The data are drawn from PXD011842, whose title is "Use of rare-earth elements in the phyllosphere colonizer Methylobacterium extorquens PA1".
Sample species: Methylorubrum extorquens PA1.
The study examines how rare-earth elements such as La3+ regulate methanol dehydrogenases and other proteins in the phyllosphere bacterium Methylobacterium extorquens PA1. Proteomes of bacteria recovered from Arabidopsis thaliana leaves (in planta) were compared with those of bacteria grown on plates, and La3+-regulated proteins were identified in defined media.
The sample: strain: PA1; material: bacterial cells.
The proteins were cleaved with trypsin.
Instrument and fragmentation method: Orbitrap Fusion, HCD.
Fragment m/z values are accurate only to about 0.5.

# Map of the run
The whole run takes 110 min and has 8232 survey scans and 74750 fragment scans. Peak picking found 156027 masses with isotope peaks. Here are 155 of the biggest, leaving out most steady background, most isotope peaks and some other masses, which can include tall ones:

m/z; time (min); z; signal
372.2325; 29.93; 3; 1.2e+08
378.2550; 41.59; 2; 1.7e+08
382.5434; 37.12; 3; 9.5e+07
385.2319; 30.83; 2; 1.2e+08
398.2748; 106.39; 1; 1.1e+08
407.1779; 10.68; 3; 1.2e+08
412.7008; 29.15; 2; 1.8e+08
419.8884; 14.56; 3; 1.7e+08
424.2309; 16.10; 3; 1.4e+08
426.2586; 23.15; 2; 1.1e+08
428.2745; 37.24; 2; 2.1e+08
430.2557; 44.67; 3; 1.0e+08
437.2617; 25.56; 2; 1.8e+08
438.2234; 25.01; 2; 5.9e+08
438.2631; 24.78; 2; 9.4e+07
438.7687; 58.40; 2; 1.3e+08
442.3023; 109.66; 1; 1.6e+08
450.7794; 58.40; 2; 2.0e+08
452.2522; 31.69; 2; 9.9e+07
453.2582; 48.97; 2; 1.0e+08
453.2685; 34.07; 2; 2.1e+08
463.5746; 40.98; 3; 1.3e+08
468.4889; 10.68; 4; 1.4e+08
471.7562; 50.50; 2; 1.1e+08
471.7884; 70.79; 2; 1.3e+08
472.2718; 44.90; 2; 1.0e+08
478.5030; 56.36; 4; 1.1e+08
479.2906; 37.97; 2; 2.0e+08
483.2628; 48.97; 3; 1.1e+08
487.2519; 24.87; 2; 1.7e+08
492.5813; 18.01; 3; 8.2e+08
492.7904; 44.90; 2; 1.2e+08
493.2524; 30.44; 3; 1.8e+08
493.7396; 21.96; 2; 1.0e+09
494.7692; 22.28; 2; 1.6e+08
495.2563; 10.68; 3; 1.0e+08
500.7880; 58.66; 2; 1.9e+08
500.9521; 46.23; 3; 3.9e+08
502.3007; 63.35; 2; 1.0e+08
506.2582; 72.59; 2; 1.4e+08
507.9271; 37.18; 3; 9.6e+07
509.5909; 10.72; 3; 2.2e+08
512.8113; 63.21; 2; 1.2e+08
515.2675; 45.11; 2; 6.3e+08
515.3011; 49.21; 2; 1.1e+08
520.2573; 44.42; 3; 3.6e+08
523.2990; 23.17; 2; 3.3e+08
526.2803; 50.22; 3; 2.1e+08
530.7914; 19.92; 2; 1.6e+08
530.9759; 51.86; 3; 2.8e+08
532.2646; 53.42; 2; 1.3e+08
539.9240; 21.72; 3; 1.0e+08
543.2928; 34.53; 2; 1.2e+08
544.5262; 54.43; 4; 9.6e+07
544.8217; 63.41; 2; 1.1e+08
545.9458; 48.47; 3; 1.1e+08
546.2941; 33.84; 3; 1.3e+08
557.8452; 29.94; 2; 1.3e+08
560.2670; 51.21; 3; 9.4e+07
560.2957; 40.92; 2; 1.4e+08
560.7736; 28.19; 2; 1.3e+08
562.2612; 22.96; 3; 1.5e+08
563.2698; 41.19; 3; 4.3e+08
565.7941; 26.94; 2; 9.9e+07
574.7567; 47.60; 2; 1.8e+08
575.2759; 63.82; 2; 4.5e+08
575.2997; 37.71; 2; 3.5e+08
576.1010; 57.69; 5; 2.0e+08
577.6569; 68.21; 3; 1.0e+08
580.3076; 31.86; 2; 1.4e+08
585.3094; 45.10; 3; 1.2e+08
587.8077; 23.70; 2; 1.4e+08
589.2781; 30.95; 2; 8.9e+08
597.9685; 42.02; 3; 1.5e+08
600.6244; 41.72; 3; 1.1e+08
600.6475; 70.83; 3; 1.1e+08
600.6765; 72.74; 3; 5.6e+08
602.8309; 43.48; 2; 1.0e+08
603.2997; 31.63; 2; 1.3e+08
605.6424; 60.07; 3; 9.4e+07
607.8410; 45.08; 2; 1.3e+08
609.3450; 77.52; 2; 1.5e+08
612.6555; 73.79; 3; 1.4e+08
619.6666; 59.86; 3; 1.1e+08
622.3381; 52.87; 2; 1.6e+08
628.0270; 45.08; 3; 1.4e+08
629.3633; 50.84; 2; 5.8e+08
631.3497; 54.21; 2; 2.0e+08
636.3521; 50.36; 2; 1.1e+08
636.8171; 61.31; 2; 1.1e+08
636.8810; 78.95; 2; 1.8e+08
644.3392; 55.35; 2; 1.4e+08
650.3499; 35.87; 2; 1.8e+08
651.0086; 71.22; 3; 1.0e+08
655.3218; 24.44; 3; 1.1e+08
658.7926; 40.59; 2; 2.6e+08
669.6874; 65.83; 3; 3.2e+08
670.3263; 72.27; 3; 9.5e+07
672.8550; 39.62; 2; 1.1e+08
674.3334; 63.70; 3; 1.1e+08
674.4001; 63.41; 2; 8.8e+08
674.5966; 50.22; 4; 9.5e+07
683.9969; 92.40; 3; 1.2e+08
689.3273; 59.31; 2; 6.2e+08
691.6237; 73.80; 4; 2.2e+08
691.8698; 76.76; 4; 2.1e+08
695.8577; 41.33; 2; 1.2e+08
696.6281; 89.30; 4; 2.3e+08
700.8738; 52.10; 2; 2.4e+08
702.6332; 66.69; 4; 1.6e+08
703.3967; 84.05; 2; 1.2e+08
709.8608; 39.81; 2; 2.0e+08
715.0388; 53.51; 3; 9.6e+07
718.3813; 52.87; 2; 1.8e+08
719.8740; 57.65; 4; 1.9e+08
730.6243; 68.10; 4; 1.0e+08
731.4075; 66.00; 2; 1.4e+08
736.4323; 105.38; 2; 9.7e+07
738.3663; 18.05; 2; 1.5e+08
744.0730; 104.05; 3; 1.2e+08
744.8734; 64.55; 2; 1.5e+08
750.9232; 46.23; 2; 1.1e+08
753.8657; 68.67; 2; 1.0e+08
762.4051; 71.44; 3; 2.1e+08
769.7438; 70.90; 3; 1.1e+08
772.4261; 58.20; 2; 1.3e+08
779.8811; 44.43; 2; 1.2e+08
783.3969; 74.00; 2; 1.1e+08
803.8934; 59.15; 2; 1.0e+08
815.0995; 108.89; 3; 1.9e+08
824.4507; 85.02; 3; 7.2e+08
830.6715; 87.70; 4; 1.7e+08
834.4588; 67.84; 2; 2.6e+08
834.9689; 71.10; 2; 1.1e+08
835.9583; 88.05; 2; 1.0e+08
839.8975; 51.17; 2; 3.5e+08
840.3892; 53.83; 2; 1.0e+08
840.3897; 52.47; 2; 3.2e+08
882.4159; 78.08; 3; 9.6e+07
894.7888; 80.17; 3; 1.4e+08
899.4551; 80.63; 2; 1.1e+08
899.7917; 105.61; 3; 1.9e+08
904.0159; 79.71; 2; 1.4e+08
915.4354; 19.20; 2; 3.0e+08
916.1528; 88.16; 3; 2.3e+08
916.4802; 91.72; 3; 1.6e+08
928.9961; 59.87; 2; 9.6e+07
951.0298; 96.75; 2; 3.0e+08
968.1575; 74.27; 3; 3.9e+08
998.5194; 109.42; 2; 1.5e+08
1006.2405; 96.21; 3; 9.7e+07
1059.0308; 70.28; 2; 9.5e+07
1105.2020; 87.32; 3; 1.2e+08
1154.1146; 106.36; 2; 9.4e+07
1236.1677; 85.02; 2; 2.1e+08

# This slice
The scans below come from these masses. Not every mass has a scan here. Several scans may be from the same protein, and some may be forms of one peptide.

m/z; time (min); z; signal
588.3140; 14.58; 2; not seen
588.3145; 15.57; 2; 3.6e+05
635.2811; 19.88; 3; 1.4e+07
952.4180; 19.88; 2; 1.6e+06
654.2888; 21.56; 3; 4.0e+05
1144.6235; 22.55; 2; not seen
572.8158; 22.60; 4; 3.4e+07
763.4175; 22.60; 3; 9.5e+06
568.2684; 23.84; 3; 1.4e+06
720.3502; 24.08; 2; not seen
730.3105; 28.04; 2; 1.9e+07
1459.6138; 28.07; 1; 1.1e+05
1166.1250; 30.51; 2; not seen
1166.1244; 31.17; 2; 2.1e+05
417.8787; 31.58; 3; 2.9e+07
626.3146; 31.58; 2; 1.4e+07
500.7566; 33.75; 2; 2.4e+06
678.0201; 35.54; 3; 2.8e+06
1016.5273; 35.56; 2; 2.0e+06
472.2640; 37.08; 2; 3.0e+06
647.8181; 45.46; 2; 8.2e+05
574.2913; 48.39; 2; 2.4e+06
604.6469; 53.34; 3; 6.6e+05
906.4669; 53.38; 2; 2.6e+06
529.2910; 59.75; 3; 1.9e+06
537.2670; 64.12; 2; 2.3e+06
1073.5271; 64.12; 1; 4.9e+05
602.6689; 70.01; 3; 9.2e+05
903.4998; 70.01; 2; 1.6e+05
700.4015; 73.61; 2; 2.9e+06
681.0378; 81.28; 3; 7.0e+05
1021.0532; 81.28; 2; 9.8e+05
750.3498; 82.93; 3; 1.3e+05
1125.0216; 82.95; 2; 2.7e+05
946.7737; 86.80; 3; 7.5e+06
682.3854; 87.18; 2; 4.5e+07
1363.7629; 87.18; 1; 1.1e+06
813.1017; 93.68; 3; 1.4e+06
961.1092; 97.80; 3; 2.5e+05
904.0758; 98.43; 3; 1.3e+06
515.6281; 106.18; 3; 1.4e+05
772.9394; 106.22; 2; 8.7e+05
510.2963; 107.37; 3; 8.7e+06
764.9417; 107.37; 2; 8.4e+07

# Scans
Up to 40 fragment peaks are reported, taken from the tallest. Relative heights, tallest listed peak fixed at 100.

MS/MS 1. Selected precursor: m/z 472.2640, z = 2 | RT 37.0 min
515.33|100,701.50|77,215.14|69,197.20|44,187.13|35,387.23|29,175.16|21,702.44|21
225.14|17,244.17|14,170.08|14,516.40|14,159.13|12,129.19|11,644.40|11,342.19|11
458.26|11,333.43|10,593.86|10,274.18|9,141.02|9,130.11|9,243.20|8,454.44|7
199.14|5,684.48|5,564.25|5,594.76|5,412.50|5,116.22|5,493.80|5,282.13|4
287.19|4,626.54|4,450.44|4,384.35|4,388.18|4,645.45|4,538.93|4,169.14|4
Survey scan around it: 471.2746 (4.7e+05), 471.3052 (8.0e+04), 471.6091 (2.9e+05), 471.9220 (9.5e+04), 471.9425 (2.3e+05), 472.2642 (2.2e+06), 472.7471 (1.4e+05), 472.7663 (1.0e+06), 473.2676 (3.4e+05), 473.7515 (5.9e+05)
Potential peptides: {"EIGEGALVR": "very strong"}
Explained peaks:
175.16 y1
274.18 y2
387.23 y3
458.26 y4
515.33 y5
644.40 y6
701.50 y7
243.20 b2
342.19 y7-H2O++
225.14 b2-H2O
282.13 b3-H2O
215.14 a2
388.18 y3 isotope
516.40 y5 isotope
645.45 y6 isotope
702.44 y7 isotope

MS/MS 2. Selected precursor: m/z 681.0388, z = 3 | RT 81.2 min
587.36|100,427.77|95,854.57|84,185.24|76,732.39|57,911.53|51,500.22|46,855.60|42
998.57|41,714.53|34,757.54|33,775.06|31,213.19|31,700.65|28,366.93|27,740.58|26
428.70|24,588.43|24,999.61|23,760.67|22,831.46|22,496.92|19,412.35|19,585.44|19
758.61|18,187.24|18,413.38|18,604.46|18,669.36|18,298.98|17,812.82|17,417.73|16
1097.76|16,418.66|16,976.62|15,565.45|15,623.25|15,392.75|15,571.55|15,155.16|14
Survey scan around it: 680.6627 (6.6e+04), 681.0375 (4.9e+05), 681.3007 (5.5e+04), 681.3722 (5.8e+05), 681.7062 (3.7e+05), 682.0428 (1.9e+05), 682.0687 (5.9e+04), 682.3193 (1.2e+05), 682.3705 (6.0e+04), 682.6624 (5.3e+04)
Potential peptides: {"IVPTVFSEAVSGPGLSPVER": "strong"}
Explained peaks:
587.36 y5
757.54 y7
854.57 y8
427.77 y8++
911.53 y9
998.57 y10
1097.76 y11
213.19 b2
185.24 a2
500.22 y4 or y10++
588.43 y5 isotope
758.61 y7 isotope
855.60 y8 isotope
999.61 y10 isotope

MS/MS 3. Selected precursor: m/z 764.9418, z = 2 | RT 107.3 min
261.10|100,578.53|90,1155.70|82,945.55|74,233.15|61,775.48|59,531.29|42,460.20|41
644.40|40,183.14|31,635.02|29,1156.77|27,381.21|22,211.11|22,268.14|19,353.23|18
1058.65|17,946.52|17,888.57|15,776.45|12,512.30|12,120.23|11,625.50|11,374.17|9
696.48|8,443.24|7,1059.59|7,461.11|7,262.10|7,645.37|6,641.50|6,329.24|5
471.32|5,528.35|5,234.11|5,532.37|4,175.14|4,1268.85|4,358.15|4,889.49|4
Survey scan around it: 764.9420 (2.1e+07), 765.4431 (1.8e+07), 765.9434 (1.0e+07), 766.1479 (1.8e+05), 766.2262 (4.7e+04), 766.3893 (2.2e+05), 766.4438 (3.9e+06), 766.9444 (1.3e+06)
Potential peptides: {"FLLPLGLMLAPGMR": "very strong"}
Explained peaks:
175.14 y1
460.20 y4
531.29 y5
644.40 y6
775.48 y7
888.57 y8
945.55 y9
1058.65 y10
1155.70 y11
578.53 y11++
1268.85 y12
635.02 y12++
261.10 b2
374.17 b3
471.32 b4
641.50 b6
443.24 y4-NH3
233.15 a2
461.11 y4 isotope
532.37 y5 isotope
645.37 y6 isotope
776.45 y7 isotope
889.49 y8 isotope
946.52 y9 isotope
1059.59 y10 isotope
1156.77 y11 isotope

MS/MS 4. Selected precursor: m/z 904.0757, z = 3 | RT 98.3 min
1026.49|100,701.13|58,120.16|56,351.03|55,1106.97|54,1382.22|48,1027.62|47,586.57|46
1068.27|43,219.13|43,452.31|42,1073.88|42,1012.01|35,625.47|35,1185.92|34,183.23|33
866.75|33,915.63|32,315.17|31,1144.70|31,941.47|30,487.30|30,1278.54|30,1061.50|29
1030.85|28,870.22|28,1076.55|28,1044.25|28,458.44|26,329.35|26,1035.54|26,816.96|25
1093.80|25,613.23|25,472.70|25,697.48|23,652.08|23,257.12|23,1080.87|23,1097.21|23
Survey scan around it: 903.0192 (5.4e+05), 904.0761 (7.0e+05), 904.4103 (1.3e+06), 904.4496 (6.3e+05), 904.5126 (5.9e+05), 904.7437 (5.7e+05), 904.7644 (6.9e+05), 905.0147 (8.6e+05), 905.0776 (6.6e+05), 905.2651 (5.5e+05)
Potential peptides: {"FAVC(cam)FPNGC(cam)FAEAGGVSNELMTGFK": "weak"}
Explained peaks:
351.03 y3
452.31 y4
1026.49 y9
219.13 b2
701.13 b12++
120.16 immonium F
1027.62 y9 isotope

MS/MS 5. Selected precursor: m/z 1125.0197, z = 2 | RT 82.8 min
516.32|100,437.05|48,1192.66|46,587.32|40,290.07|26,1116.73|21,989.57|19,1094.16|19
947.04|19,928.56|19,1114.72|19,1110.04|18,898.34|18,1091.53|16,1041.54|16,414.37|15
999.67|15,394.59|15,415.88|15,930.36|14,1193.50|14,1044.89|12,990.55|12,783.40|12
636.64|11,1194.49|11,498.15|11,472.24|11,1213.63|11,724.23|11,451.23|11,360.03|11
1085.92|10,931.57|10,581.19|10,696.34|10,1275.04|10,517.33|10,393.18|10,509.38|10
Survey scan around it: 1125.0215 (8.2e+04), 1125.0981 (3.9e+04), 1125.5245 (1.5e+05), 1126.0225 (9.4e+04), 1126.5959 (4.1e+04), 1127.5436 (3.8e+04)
Potential peptides: {"C(cam)EFYSEAAVTSGNFVAPPFR": "strong"}
Explained peaks:
516.32 y4
587.32 y5
1091.53 y10
1192.66 y11
290.07 b2
437.05 b3
930.36 a8
517.33 y4 isotope
1193.50 y11 isotope

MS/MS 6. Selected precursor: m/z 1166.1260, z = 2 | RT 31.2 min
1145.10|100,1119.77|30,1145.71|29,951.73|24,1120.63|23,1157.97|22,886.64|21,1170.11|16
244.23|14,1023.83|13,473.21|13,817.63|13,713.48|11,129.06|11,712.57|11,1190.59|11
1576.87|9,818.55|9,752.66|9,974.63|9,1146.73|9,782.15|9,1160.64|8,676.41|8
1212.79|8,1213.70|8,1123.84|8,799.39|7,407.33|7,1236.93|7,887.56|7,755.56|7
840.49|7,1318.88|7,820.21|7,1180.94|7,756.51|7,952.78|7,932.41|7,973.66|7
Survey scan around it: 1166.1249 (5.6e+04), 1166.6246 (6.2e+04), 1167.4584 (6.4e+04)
Potential peptides: none found

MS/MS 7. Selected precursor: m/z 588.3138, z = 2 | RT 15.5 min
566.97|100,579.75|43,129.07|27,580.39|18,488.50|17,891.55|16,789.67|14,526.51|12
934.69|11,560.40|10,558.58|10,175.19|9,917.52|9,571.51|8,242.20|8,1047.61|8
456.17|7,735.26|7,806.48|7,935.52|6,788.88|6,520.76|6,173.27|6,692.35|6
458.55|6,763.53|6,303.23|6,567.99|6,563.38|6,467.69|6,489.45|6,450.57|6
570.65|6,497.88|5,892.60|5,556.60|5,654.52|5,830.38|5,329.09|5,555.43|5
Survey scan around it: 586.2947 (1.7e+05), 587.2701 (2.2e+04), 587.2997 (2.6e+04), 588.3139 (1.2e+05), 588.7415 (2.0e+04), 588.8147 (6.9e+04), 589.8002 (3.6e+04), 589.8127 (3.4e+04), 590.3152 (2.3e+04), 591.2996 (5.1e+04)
Potential peptides: {"KLQAEMEK(carb)R": "moderate"}
Explained peaks:
175.19 y1
806.48 y6
934.69 y7
467.69 y7++
1047.61 y8
242.20 b2
830.38 b7
917.52 y7-NH3
579.75 parent-H2O++
935.52 y7 isotope

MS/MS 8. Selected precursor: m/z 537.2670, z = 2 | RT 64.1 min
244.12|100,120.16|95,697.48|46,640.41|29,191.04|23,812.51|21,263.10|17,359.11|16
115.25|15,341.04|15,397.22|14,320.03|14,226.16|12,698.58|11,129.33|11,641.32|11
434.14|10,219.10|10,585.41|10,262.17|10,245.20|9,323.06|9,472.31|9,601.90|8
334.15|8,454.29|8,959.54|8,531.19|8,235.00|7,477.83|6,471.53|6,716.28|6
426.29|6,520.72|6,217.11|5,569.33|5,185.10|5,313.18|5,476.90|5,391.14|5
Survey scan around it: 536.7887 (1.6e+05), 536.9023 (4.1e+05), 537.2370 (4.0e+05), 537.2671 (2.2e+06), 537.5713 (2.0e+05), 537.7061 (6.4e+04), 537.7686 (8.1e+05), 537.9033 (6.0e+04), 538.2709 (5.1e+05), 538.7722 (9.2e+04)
Potential peptides: {"(carb)-AFDGPAIDPK": "strong"}
Explained peaks:
244.12 y2
472.31 y4
640.41 y6
697.48 y7
812.51 y8
959.54 y9
115.25 b1
262.17 b2
434.14 b4
531.19 b5
226.16 y2-H2O
454.29 y4-H2O
359.11 y3 or b3-H2O
120.16 immonium F
641.32 y6 isotope
698.58 y7 isotope

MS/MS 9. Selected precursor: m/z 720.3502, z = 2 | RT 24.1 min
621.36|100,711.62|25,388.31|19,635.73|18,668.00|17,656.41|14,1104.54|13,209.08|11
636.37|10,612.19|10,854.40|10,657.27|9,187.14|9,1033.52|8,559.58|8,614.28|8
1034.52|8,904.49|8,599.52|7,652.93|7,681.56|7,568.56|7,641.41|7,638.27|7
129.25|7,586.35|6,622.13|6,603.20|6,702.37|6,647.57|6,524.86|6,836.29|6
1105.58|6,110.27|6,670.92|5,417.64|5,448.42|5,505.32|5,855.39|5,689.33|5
Potential peptides: {"TPHAEGNFPTPSGK": "very strong"}
Explained peaks:
388.31 y4
586.35 y6
904.49 y9
1033.52 y10
1104.54 y11
621.36 y12++
854.40 b8
129.25 y1-H2O
187.14 y2-NH3
689.33 b7-H2O
836.29 b8-H2O
711.62 parent-H2O++
855.39 b8 isotope
1105.58 y11 isotope

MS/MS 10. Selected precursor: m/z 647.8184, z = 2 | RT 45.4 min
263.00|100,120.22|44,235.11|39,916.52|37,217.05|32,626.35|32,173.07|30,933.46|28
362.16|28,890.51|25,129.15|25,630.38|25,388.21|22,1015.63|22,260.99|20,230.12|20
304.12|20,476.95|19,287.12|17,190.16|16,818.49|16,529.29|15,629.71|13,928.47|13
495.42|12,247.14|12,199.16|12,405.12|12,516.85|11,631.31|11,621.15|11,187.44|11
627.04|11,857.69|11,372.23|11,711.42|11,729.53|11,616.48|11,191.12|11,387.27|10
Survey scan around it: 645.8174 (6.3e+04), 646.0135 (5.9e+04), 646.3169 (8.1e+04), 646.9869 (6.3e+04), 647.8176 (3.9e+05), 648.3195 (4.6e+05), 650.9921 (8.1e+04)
Potential peptides: none found

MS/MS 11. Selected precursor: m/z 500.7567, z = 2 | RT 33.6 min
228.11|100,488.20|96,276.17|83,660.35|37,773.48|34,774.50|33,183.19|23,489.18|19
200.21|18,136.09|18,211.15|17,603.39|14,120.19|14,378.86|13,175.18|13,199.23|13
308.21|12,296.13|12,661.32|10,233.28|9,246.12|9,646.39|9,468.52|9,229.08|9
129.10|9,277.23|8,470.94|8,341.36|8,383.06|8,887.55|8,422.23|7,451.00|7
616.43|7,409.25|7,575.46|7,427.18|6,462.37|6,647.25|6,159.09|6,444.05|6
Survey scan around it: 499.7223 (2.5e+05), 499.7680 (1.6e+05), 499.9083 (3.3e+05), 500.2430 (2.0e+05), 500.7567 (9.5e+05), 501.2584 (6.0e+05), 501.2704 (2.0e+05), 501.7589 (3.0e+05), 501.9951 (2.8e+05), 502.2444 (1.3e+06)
Potential peptides: {"LNIGDPDTR": "very strong"}
Explained peaks:
175.18 y1
276.17 y2
488.20 y4
603.39 y5
660.35 y6
773.48 y7
887.55 y8
228.11 b2
341.36 b3
211.15 b2-NH3
200.21 a2
489.18 y4 isotope
661.32 y6 isotope

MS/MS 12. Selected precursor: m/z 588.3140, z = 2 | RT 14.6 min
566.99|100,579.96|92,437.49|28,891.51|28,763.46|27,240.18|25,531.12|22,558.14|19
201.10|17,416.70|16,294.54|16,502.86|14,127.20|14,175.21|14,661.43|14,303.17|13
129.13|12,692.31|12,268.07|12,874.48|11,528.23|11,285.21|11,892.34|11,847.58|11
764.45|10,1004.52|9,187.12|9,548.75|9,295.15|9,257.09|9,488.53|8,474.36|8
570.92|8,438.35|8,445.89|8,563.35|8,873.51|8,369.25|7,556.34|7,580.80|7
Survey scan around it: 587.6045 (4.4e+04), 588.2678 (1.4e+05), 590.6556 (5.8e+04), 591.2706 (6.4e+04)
Potential peptides: {"K(carb)LQAEMEKR": "weak", "(carb)-KLQAEMEKR": "very weak"}
Explained peaks (first sequence):
175.21 y1
303.17 y2
563.35 y4
692.31 y5
763.46 y6
891.51 y7
1004.52 y8
502.86 y8++
285.21 b2
874.48 y7-NH3
257.09 a2
437.49 b7++ or y7-H2O++
764.45 y6 isotope
892.34 y7 isotope

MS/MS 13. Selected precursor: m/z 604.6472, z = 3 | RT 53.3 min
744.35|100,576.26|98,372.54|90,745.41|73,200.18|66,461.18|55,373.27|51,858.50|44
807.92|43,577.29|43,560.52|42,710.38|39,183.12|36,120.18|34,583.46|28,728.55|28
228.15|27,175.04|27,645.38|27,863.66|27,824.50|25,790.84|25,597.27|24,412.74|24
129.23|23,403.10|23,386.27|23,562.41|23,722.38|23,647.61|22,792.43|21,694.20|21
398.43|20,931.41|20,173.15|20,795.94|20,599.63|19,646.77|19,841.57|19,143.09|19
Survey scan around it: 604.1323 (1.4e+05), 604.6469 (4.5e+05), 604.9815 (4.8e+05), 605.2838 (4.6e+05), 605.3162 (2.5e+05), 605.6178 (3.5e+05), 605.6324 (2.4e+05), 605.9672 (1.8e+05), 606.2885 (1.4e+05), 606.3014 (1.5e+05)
Potential peptides: {"AQGEQTILINPADAQSR": "very strong"}
Explained peaks:
175.04 y1
461.18 y4
576.26 y5
744.35 y7
858.50 y8
599.63 y11++
200.18 b2
129.23 b3++
386.27 b4
728.55 b7
841.57 b8
583.46 b11++
597.27 b6-H2O
710.38 b7-H2O
577.29 y5 isotope

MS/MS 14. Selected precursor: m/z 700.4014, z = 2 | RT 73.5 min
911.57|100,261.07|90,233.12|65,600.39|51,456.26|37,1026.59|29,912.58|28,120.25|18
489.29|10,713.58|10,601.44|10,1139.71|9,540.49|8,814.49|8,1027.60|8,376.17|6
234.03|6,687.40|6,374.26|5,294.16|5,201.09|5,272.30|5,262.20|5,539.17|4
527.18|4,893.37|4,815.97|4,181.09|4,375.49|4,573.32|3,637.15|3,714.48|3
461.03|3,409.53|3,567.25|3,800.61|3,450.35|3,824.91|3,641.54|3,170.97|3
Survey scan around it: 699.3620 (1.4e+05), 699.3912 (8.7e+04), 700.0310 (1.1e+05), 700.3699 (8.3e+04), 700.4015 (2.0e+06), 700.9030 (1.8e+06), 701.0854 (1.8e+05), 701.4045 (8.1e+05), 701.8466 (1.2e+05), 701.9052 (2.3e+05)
Potential peptides: {"LFIDPTLPQTVR": "very strong"}
Explained peaks:
600.39 y5
713.58 y6
814.49 y7
911.57 y8
456.26 y8++
1026.59 y9
1139.71 y10
261.07 b2
374.26 b3
489.29 b4
687.40 b6
800.61 b7
233.12 a2
120.25 immonium F
601.44 y5 isotope
714.48 y6 isotope
912.58 y8 isotope
1027.60 y9 isotope

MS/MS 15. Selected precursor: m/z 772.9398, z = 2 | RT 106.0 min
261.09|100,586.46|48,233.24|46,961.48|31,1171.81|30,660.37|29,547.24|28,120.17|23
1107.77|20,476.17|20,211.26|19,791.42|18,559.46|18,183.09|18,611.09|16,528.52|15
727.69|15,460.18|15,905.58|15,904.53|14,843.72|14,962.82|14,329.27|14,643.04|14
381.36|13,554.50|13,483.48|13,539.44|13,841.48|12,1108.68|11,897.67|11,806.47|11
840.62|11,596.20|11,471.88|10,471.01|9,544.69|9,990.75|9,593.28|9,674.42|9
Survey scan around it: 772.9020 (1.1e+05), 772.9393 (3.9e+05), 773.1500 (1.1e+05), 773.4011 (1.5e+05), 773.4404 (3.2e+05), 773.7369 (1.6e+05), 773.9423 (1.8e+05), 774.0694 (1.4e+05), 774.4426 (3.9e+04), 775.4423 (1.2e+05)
Against scan 3, this peptide measures about 16.00 Da heavier. The peaks in common include scan 3's b2. Moved by the same mass: that scan's y4 to 476.17, y5 to 547.24, y6 to 660.37, y7 to 791.42, y8 to 904.53.
Potential peptides: {"FLLPLGLMLAPGM(ox)R": "very strong"}
Explained peaks:
476.17 y4
547.24 y5
660.37 y6
791.42 y7
904.53 y8
961.48 y9
586.46 y11++
643.04 y12++
261.09 b2
233.24 a2

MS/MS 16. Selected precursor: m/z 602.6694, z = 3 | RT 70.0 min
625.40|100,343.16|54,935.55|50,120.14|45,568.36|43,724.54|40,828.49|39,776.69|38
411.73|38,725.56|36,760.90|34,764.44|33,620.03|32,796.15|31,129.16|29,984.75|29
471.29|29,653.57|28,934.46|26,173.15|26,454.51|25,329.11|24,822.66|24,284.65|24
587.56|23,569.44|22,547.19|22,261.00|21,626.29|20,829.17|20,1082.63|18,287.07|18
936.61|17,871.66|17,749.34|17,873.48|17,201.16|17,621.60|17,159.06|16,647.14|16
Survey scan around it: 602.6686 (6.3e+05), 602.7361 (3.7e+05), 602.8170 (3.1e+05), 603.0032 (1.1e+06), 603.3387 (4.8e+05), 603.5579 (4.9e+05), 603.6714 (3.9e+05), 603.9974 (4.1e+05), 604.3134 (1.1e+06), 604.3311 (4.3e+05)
Potential peptides: {"TGQALDHVLFVGPPGLGK": "strong"}
Explained peaks:
568.36 y6
625.40 y7
724.54 y8
871.66 y9
984.75 y10
760.90 y15++
159.06 b2
287.07 b3
411.73 b8++
935.55 b9
1082.63 b10
620.03 b12++
129.16 y1-H2O
284.65 y6++ or b6-H2O++
471.29 y5 or b5
120.14 immonium F
626.29 y7 isotope
936.61 b9 isotope

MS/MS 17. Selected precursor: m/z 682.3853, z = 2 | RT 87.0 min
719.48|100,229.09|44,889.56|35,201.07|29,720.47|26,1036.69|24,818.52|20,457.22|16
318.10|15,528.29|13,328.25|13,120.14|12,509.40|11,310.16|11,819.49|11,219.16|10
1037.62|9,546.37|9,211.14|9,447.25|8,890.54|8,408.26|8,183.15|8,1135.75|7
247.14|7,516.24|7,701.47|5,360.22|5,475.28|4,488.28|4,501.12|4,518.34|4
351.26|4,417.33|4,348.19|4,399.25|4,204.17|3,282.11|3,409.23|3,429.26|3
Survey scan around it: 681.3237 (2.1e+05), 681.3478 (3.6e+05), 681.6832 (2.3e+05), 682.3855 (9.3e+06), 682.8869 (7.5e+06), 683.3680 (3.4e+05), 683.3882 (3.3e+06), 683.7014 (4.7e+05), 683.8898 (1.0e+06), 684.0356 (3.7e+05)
Potential peptides: {"EVVFAVPLTGFGK": "very strong"}
Explained peaks:
204.17 y2
351.26 y3
408.26 y4
509.40 y5
719.48 y7
360.22 y7++
818.52 y8
889.56 y9
1036.69 y10
1135.75 y11
229.09 b2
328.25 b3
475.28 b4
546.37 b5
701.47 y7-H2O
211.14 b2-H2O
310.16 b3-H2O
457.22 b4-H2O
528.29 b5-H2O
201.07 a2
447.25 a4
518.34 a5
120.14 immonium F
720.47 y7 isotope
819.49 y8 isotope
890.54 y9 isotope
1037.62 y10 isotope

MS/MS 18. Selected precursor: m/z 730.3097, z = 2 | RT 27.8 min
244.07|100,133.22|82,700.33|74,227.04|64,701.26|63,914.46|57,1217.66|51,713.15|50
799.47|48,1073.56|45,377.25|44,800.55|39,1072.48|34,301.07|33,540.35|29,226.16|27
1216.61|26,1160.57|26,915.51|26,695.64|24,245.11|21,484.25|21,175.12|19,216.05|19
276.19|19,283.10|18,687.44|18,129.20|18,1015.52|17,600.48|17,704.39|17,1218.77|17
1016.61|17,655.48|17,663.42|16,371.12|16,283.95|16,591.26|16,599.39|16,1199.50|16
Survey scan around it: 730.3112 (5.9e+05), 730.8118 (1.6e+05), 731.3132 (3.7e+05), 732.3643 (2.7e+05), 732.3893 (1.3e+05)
Potential peptides: {"DQGSGTDVC(cam)YTTR": "very strong"}
Explained peaks:
175.12 y1
276.19 y2
377.25 y3
540.35 y4
700.33 y5
799.47 y6
914.46 y7
1015.52 y8
1072.48 y9
1216.61 y11
244.07 b2
301.07 b3
1199.50 y11-NH3
226.16 b2-H2O
227.04 b2-NH3
283.10 b3-H2O
371.12 b4-NH3
216.05 a2
915.51 y7 isotope

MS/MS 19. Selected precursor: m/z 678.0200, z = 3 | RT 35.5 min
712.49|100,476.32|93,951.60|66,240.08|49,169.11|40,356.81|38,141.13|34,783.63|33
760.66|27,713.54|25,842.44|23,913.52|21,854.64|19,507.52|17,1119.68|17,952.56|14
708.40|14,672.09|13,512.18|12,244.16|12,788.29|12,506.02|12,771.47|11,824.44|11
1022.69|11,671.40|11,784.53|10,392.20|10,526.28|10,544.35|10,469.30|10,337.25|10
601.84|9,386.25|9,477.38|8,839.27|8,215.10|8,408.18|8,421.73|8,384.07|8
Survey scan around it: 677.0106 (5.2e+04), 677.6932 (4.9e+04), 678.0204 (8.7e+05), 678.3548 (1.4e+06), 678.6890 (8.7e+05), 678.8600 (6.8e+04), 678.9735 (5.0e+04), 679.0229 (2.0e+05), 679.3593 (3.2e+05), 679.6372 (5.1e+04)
Potential peptides: {"LEQQGSAGAAPAPAAPAASAAPK": "very strong"}
Explained peaks:
244.16 y2
386.25 y4
544.35 y6
712.49 y8
356.81 y8++
783.63 y9
392.20 y9++
854.64 y10
951.60 y11
476.32 y11++
1022.69 y12
512.18 y12++
1119.68 y13
771.47 b8
842.44 b9
421.73 b9++
913.52 b10
506.02 b11++
526.28 y6-H2O
672.09 parent-H2O+++
713.54 y8 isotope
784.53 y9 isotope
952.56 y11 isotope

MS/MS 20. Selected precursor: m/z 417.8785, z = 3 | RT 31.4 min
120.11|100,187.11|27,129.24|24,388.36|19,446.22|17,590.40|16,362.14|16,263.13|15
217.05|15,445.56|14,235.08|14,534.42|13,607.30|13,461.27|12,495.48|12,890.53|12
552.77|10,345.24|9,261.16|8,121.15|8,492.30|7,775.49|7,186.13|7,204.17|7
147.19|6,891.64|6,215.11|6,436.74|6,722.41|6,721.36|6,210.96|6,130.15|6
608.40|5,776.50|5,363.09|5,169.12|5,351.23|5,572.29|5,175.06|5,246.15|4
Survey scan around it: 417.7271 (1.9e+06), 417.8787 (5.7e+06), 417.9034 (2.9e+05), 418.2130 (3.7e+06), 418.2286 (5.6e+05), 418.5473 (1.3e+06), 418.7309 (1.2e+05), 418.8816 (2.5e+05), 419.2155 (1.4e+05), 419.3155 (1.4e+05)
Potential peptides: {"FDVDGKEVTGGK": "very strong"}
Explained peaks:
147.19 y1
204.17 y2
261.16 y3
461.27 y5
590.40 y6
775.49 y8
388.36 y8++
495.48 y10++
552.77 y11++
263.13 b2
129.24 y1-H2O
186.13 y2-H2O
187.11 y2-NH3
235.08 a2
345.24 y4-NH3 or b3-NH3
362.14 b3 or y4
445.56 b8++ or y9++
890.53 y9 or b8
120.11 immonium F

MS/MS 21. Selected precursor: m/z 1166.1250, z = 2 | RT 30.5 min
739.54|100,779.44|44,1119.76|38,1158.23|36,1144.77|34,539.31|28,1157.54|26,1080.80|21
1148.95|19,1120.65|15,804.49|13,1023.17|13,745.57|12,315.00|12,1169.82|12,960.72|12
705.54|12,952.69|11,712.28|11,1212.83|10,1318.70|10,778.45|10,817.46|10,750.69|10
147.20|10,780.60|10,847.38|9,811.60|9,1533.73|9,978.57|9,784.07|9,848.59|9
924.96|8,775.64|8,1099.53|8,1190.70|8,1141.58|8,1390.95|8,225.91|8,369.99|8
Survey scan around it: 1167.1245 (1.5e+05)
Potential peptides: {"K(carb)KLEQQGSAGAAPAPAAPAASAAPK": "very weak"}
Explained peaks:
147.20 y1
315.00 y3
712.28 y8
1119.76 y13
1190.70 y14
1318.70 y16
1533.73 y19
1080.80 y24++
1141.58 b11
1212.83 b12
1120.65 y13 isotope

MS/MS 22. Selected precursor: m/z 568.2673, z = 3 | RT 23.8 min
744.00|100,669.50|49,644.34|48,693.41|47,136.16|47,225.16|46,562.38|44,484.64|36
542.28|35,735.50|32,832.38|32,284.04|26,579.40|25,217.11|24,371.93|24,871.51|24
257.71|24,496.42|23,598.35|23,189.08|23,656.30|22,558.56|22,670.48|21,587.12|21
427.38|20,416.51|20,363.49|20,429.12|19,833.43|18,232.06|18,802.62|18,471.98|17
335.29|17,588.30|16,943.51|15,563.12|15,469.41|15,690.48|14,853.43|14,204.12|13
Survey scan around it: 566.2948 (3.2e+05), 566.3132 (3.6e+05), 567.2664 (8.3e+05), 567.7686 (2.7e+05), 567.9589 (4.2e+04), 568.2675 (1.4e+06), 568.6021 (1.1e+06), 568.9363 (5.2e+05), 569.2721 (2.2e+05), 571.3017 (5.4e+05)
Potential peptides: {"SHGFLNSQYANEAHK": "very strong"}
Explained peaks:
284.04 y2
598.35 y5
669.50 y6
335.29 y6++
832.38 y7
225.16 b2
429.12 b4
542.28 b5
656.30 b6
871.51 b8
943.51 y8-NH3
471.98 y8-H2O++
853.43 b8-H2O
427.38 b8-H2O++
562.38 parent-H2O+++
136.16 immonium Y
670.48 y6 isotope
833.43 y7 isotope

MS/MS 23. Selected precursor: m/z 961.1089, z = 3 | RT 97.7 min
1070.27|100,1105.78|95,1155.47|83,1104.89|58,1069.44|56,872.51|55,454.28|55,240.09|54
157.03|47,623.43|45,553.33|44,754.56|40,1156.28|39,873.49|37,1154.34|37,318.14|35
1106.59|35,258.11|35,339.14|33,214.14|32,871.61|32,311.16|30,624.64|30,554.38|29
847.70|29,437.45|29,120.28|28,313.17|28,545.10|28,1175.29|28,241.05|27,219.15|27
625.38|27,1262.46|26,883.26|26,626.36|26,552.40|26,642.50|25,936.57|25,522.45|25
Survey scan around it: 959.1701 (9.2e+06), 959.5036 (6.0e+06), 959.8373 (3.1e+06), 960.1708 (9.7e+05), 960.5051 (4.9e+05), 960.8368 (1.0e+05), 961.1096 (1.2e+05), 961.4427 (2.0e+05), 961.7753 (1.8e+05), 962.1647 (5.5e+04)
Potential peptides: {"FAVC(cam)FPNGC(cam)FAEAGGVSNELMTGFK(carb)K": "very weak", "FAVC(cam)FPNGC(cam)FAEAGGVSNELMTGFKK(carb)": "very weak"}
Explained peaks (first sequence):
522.45 y4
623.43 y5
754.56 y6
219.15 b2
625.38 b5
313.17 b5++
318.14 y2 or b3
120.28 immonium F

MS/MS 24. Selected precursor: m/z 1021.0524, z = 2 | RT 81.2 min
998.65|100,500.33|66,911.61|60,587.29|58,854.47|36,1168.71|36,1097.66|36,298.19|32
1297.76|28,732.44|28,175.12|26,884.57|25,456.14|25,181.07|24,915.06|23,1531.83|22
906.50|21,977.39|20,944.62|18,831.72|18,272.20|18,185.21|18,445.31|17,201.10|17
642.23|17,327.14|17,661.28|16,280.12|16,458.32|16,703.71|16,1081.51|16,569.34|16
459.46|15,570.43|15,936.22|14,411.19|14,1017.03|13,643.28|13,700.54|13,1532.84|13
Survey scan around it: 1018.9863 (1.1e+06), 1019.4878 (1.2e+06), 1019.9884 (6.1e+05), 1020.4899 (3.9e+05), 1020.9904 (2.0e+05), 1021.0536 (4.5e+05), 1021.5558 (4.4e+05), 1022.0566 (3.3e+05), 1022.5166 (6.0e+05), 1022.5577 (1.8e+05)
The same neutral mass as scan 2, at another charge and at about the same time. Recurring here: scan 2's y5, y8, y9, y10 and y11.
Potential peptides: {"IVPTVFSEAVSGPGLSPVER": "very strong"}
Explained peaks:
175.12 y1
500.33 y4
587.29 y5
700.54 y6
854.47 y8
911.61 y9
998.65 y10
1097.66 y11
1168.71 y12
1297.76 y13
1531.83 y15
915.06 y18++
411.19 b4
944.62 b9
569.34 y5-H2O
185.21 a2
1532.84 y15 isotope

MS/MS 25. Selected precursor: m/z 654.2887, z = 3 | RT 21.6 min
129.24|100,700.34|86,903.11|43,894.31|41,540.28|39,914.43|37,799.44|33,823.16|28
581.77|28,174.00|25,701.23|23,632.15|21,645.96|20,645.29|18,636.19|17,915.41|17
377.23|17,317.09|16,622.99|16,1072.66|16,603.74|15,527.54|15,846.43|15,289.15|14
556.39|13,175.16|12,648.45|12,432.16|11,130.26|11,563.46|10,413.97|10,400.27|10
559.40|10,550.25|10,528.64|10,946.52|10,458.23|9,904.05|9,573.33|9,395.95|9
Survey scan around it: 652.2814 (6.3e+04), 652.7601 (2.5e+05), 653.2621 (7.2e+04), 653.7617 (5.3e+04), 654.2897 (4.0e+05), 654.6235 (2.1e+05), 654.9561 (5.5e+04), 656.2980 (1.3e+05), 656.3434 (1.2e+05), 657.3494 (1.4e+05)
Against scan 18, the neutral mass is about 501.24 Da heavier. The peaks in common include scan 18's y1, y3, y4, y5, y6 and y7.
Potential peptides: {"(cam)-VC(cam)GKDQGSGTDVC(cam)YTTR": "moderate"}
Explained peaks:
175.16 y1
377.23 y3
540.28 y4
700.34 y5
799.44 y6
400.27 y6++
914.43 y7
823.16 y15++
903.11 y16++
317.09 b2
946.52 b9
581.77 b11++
894.31 b16++
129.24 a1
289.15 a2
648.45 parent-H2O+++
701.23 y5 isotope
915.41 y7 isotope

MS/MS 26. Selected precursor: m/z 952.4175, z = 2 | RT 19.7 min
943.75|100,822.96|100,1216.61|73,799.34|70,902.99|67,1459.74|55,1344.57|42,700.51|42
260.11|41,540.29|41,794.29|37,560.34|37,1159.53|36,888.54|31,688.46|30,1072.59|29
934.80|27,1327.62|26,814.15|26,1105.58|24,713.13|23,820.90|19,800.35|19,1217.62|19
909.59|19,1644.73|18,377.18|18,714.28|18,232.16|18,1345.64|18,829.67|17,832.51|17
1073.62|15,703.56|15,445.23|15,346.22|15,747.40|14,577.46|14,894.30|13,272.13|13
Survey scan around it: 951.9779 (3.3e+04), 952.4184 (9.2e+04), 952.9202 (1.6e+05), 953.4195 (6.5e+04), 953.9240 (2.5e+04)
Relative to scan 18, the neutral mass is about 444.22 Da heavier. Recurring here: that scan's y3, y4, y5, y6, y9 and y11. Moved by the same mass: that scan's b2 to 688.46 (b6 here), y8 to 1459.74 (y13 here).
Potential peptides: {"VC(cam)GKDQGSGTDVC(cam)YTTR": "very strong"}
Explained peaks:
377.18 y3
540.29 y4
700.51 y5
799.34 y6
1072.59 y9
1159.53 y10
1216.61 y11
1344.57 y12
1459.74 y13
794.29 y14++
1644.73 y15
822.96 y15++
902.99 y16++
260.11 b2
445.23 b4
560.34 b5
688.46 b6
832.51 b8
1105.58 b11
1327.62 y12-NH3
232.16 a2
943.75 parent-H2O++
800.35 y6 isotope
1073.62 y9 isotope
1217.62 y11 isotope
1345.64 y12 isotope

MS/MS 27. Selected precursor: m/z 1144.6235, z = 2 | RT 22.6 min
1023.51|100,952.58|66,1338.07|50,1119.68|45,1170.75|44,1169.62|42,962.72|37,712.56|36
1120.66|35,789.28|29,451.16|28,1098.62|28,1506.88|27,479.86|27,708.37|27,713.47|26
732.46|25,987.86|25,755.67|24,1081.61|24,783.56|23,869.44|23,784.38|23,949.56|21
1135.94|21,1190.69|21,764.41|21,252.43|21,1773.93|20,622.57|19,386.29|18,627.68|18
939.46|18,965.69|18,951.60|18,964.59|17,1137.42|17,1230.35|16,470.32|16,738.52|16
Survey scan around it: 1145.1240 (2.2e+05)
Relative to scan 19, this peptide measures about 256.19 Da heavier. Shared peaks include scan 19's y4, y8, y9, y11 and y13. Shifted by that mass: that scan's b9 to 1098.62 (b11 here), b10 to 1169.62 (b12 here).
Potential peptides: {"KKLEQQGSAGAAPAPAAPAASAAPK": "strong"}
Explained peaks:
386.29 y4
712.56 y8
783.56 y9
951.60 y11
1119.68 y13
1190.69 y14
627.68 b5
755.67 b6
1098.62 b11
1169.62 b12
1338.07 b14
789.28 b17++
987.86 b22++
1023.51 b23++
622.57 y15-H2O++
738.52 b6-NH3
952.58 b9-H2O
1081.61 b11-NH3
1135.94 parent-H2O++
1120.66 y13 isotope

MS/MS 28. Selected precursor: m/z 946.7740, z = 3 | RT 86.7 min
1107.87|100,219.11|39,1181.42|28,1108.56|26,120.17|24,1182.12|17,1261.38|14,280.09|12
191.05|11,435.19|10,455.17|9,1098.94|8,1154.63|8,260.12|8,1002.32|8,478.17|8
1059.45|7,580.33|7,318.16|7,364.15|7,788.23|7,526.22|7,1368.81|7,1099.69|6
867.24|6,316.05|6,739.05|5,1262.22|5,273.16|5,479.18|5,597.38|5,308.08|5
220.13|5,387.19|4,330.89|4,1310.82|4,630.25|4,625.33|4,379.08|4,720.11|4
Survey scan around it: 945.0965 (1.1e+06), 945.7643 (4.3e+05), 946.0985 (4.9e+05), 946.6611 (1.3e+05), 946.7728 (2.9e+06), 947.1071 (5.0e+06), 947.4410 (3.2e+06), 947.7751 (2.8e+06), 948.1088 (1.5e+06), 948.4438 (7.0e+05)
Potential peptides: {"FAVC(cam)FPNGC(cam)FAEAGGVSNELMTGFKK": "strong"}
Explained peaks:
580.33 y5
1154.63 y10
720.11 y14++
1002.32 y19++
1059.45 y20++
1107.87 y21++
1181.42 y22++
1261.38 y23++
219.11 b2
318.16 b3
478.17 b4
625.33 b5
191.05 a2
1098.94 y21-NH3++ or y21-H2O++
120.17 immonium F

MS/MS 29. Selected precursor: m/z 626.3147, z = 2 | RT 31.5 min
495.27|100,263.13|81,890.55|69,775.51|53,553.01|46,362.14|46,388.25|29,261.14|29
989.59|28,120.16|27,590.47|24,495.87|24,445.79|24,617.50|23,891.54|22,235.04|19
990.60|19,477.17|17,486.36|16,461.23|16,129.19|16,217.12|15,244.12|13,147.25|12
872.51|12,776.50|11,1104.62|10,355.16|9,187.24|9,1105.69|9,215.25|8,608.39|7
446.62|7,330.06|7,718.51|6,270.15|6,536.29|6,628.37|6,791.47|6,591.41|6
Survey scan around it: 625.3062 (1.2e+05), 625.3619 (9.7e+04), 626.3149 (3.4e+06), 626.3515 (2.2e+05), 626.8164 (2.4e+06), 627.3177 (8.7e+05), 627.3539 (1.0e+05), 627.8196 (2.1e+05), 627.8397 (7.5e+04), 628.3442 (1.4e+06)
Same neutral mass as scan 20, at another charge and at about the same time. Recurring here: scan 20's y1, y3, y5, y6, y8, y8++, y10++ and y11++.
Potential peptides: {"FDVDGKEVTGGK": "very strong"}
Explained peaks:
147.25 y1
261.14 y3
461.23 y5
590.47 y6
718.51 y7
775.51 y8
388.25 y8++
890.55 y9
989.59 y10
495.27 y10++
1104.62 y11
553.01 y11++
263.13 b2
477.17 b4
791.47 b7
129.19 y1-H2O
187.24 y2-NH3
244.12 y3-NH3
486.36 y10-H2O++
235.04 a2
362.14 b3 or y4
445.79 y9++ or b8++
872.51 b8-H2O or y9-H2O
617.50 parent-H2O++
591.41 y6 isotope
776.50 y8 isotope
891.54 y9 isotope
990.60 y10 isotope

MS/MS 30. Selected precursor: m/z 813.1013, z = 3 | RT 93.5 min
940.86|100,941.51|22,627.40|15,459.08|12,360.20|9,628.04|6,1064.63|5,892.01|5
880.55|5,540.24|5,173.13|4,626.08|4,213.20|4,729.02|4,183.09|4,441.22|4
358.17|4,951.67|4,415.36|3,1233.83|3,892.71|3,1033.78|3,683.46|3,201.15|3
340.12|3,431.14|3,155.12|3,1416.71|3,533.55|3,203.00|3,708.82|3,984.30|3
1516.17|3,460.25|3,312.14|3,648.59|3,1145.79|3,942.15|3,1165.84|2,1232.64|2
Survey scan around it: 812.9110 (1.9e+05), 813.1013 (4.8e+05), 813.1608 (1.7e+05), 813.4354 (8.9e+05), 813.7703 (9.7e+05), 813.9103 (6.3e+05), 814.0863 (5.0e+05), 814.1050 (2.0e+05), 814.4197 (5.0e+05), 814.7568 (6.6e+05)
Potential peptides: {"VTEEVPPGLVIASLGYWHSLNR": "strong"}
Explained peaks:
626.08 y5
1232.64 y10
1416.71 y12
708.82 y12++
892.01 y16++
940.86 y17++
627.40 y17+++
201.15 b2
459.08 b4
183.09 b2-H2O
312.14 b3-H2O
441.22 b4-H2O
540.24 b5-H2O
173.13 a2
431.14 a4
460.25 b4 isotope

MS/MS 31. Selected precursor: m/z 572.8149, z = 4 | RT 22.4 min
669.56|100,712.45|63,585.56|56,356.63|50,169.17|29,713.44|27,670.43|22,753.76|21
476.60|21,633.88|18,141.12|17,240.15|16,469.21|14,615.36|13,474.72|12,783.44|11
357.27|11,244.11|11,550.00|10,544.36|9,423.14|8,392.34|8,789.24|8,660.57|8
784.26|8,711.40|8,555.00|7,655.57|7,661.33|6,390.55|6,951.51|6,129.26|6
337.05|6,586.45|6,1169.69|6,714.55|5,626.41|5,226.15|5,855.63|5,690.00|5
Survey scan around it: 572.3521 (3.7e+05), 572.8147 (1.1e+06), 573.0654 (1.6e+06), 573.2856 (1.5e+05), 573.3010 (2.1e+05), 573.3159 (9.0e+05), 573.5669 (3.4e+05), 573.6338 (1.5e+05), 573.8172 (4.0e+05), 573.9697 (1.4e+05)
The same neutral mass as scan 27, at another charge and at about the same time. Recurring here: scan 27's b12, b17++, y8, y9 and y11.
Potential peptides: {"KKLEQQGSAGAAPAPAAPAASAAPK": "strong"}
Explained peaks:
244.11 y2
544.36 y6
615.36 y7
712.45 y8
356.63 y8++
783.44 y9
392.34 y9++
951.51 y11
129.26 b2++
550.00 b11++
1169.69 b12
585.56 b12++
633.88 b13++
423.14 b13+++
669.56 b14++
753.76 b16++
789.24 b17++
226.15 y2-H2O
240.15 b2-NH3
713.44 y8 isotope

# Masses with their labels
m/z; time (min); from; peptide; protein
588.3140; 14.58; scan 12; K(carb)LQAEMEKR (site uncertain); Invasion-associated locus B family protein (A0A1S1P127)
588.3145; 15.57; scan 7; KLQAEMEK(carb)R (uncertain); Invasion-associated locus B family protein (A0A1S1P127), if the peptide is right
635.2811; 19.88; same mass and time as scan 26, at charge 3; VC(cam)GKDQGSGTDVC(cam)YTTR; Invasion-associated locus B family protein (A0A1S1P127)
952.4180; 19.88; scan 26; VC(cam)GKDQGSGTDVC(cam)YTTR; Invasion-associated locus B family protein (A0A1S1P127)
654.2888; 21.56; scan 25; (cam)-VC(cam)GKDQGSGTDVC(cam)YTTR (uncertain); Invasion-associated locus B family protein (A0A1S1P127), if the peptide is right
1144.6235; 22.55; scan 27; KKLEQQGSAGAAPAPAAPAASAAPK; Invasion-associated locus B family protein (A0A1S1P127)
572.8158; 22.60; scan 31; KKLEQQGSAGAAPAPAAPAASAAPK; Invasion-associated locus B family protein (A0A1S1P127)
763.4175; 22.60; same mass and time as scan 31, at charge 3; KKLEQQGSAGAAPAPAAPAASAAPK; Invasion-associated locus B family protein (A0A1S1P127)
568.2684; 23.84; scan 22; SHGFLNSQYANEAHK; Putative molybdopterin oxidoreductase (A0A2N9ATN1)
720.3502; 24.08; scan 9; TPHAEGNFPTPSGK; Putative molybdopterin oxidoreductase (A0A2N9ATN1)
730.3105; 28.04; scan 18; DQGSGTDVC(cam)YTTR; Invasion-associated locus B family protein (A0A1S1P127)
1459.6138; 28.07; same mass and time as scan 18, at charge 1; DQGSGTDVC(cam)YTTR; Invasion-associated locus B family protein (A0A1S1P127)
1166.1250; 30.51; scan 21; K(carb)KLEQQGSAGAAPAPAAPAASAAPK (only a guess); Invasion-associated locus B family protein (A0A1S1P127), if the peptide is right
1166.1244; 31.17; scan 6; no label; -
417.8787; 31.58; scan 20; FDVDGKEVTGGK; Invasion-associated locus B family protein (A0A1S1P127)
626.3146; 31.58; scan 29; FDVDGKEVTGGK; Invasion-associated locus B family protein (A0A1S1P127)
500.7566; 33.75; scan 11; LNIGDPDTR; Putative molybdopterin oxidoreductase (A0A2N9ATN1)
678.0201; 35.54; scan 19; LEQQGSAGAAPAPAAPAASAAPK; Invasion-associated locus B family protein (A0A1S1P127)
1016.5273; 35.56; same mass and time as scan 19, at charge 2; LEQQGSAGAAPAPAAPAASAAPK; Invasion-associated locus B family protein (A0A1S1P127)
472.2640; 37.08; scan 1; EIGEGALVR; Putative molybdopterin oxidoreductase (A0A2N9ATN1)
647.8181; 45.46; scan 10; no label; -
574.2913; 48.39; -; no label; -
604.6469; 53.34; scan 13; AQGEQTILINPADAQSR; Putative molybdopterin oxidoreductase (A0A2N9ATN1)
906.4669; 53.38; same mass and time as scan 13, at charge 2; AQGEQTILINPADAQSR; Putative molybdopterin oxidoreductase (A0A2N9ATN1)
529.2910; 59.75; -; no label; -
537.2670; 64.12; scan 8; (carb)-AFDGPAIDPK; Invasion-associated locus B family protein (A0A1S1P127)
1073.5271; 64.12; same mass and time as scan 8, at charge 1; (carb)-AFDGPAIDPK; Invasion-associated locus B family protein (A0A1S1P127)
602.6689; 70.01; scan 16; TGQALDHVLFVGPPGLGK; ruvB
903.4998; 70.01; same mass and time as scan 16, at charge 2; TGQALDHVLFVGPPGLGK; ruvB
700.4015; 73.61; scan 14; LFIDPTLPQTVR; DUF3313 domain-containing protein (A0A1P8QRK5)
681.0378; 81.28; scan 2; IVPTVFSEAVSGPGLSPVER; DUF3313 domain-containing protein (A0A1P8QRK5)
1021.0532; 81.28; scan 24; IVPTVFSEAVSGPGLSPVER; DUF3313 domain-containing protein (A0A1P8QRK5)
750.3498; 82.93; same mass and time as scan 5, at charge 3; C(cam)EFYSEAAVTSGNFVAPPFR; Putative molybdopterin oxidoreductase (A0A2N9ATN1)
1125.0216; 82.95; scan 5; C(cam)EFYSEAAVTSGNFVAPPFR; Putative molybdopterin oxidoreductase (A0A2N9ATN1)
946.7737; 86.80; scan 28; FAVC(cam)FPNGC(cam)FAEAGGVSNELMTGFKK; Invasion-associated locus B family protein (A0A1S1P127)
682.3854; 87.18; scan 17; EVVFAVPLTGFGK; Invasion-associated locus B family protein (A0A1S1P127)
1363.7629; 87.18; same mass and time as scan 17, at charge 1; EVVFAVPLTGFGK; Invasion-associated locus B family protein (A0A1S1P127)
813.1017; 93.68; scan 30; VTEEVPPGLVIASLGYWHSLNR; Putative molybdopterin oxidoreductase (A0A2N9ATN1)
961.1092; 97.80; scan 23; FAVC(cam)FPNGC(cam)FAEAGGVSNELMTGFK(carb)K (only a guess); Invasion-associated locus B family protein (A0A1S1P127), if the peptide is right
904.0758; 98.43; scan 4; FAVC(cam)FPNGC(cam)FAEAGGVSNELMTGFK (uncertain); Invasion-associated locus B family protein (A0A1S1P127), if the peptide is right
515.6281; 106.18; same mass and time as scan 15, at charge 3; FLLPLGLMLAPGM(ox)R; Invasion-associated locus B family protein (A0A1S1P127)
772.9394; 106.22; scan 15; FLLPLGLMLAPGM(ox)R; Invasion-associated locus B family protein (A0A1S1P127)
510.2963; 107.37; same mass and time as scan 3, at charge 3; FLLPLGLMLAPGMR; Invasion-associated locus B family protein (A0A1S1P127)
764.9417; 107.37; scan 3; FLLPLGLMLAPGMR; Invasion-associated locus B family protein (A0A1S1P127)

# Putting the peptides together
- Scans 1, 5, 9, 11, 13, 22 and 30: 7 peptides of Putative molybdopterin oxidoreductase (TK0001_4093, A0A2N9ATN1, Methylorubrum extorquens). These scans cover residues 531-573, 617-631, 634-659 and 673-694 of its 726 residues.
- Scans 2, 14 and 24: 2 peptides of DUF3313 domain-containing protein (KEC54_18850, A0A1P8QRK5, Methylorubrum extorquens). These scans cover residues 56-67 and 71-90 of its 295 residues.
- Scans 3, 8, 12, 15, 17, 18, 19, 20, 26, 27, 28, 29 and 31: 10 peptides of Invasion-associated locus B family protein (BK022_24090, A0A1S1P127, Methylorubrum extorquens). These scans cover residues 85-101, 133-184, 199-221, 229-237 and 243-267 of its 267 residues. Scans 4, 7, 21, 23 and 25 may belong here too.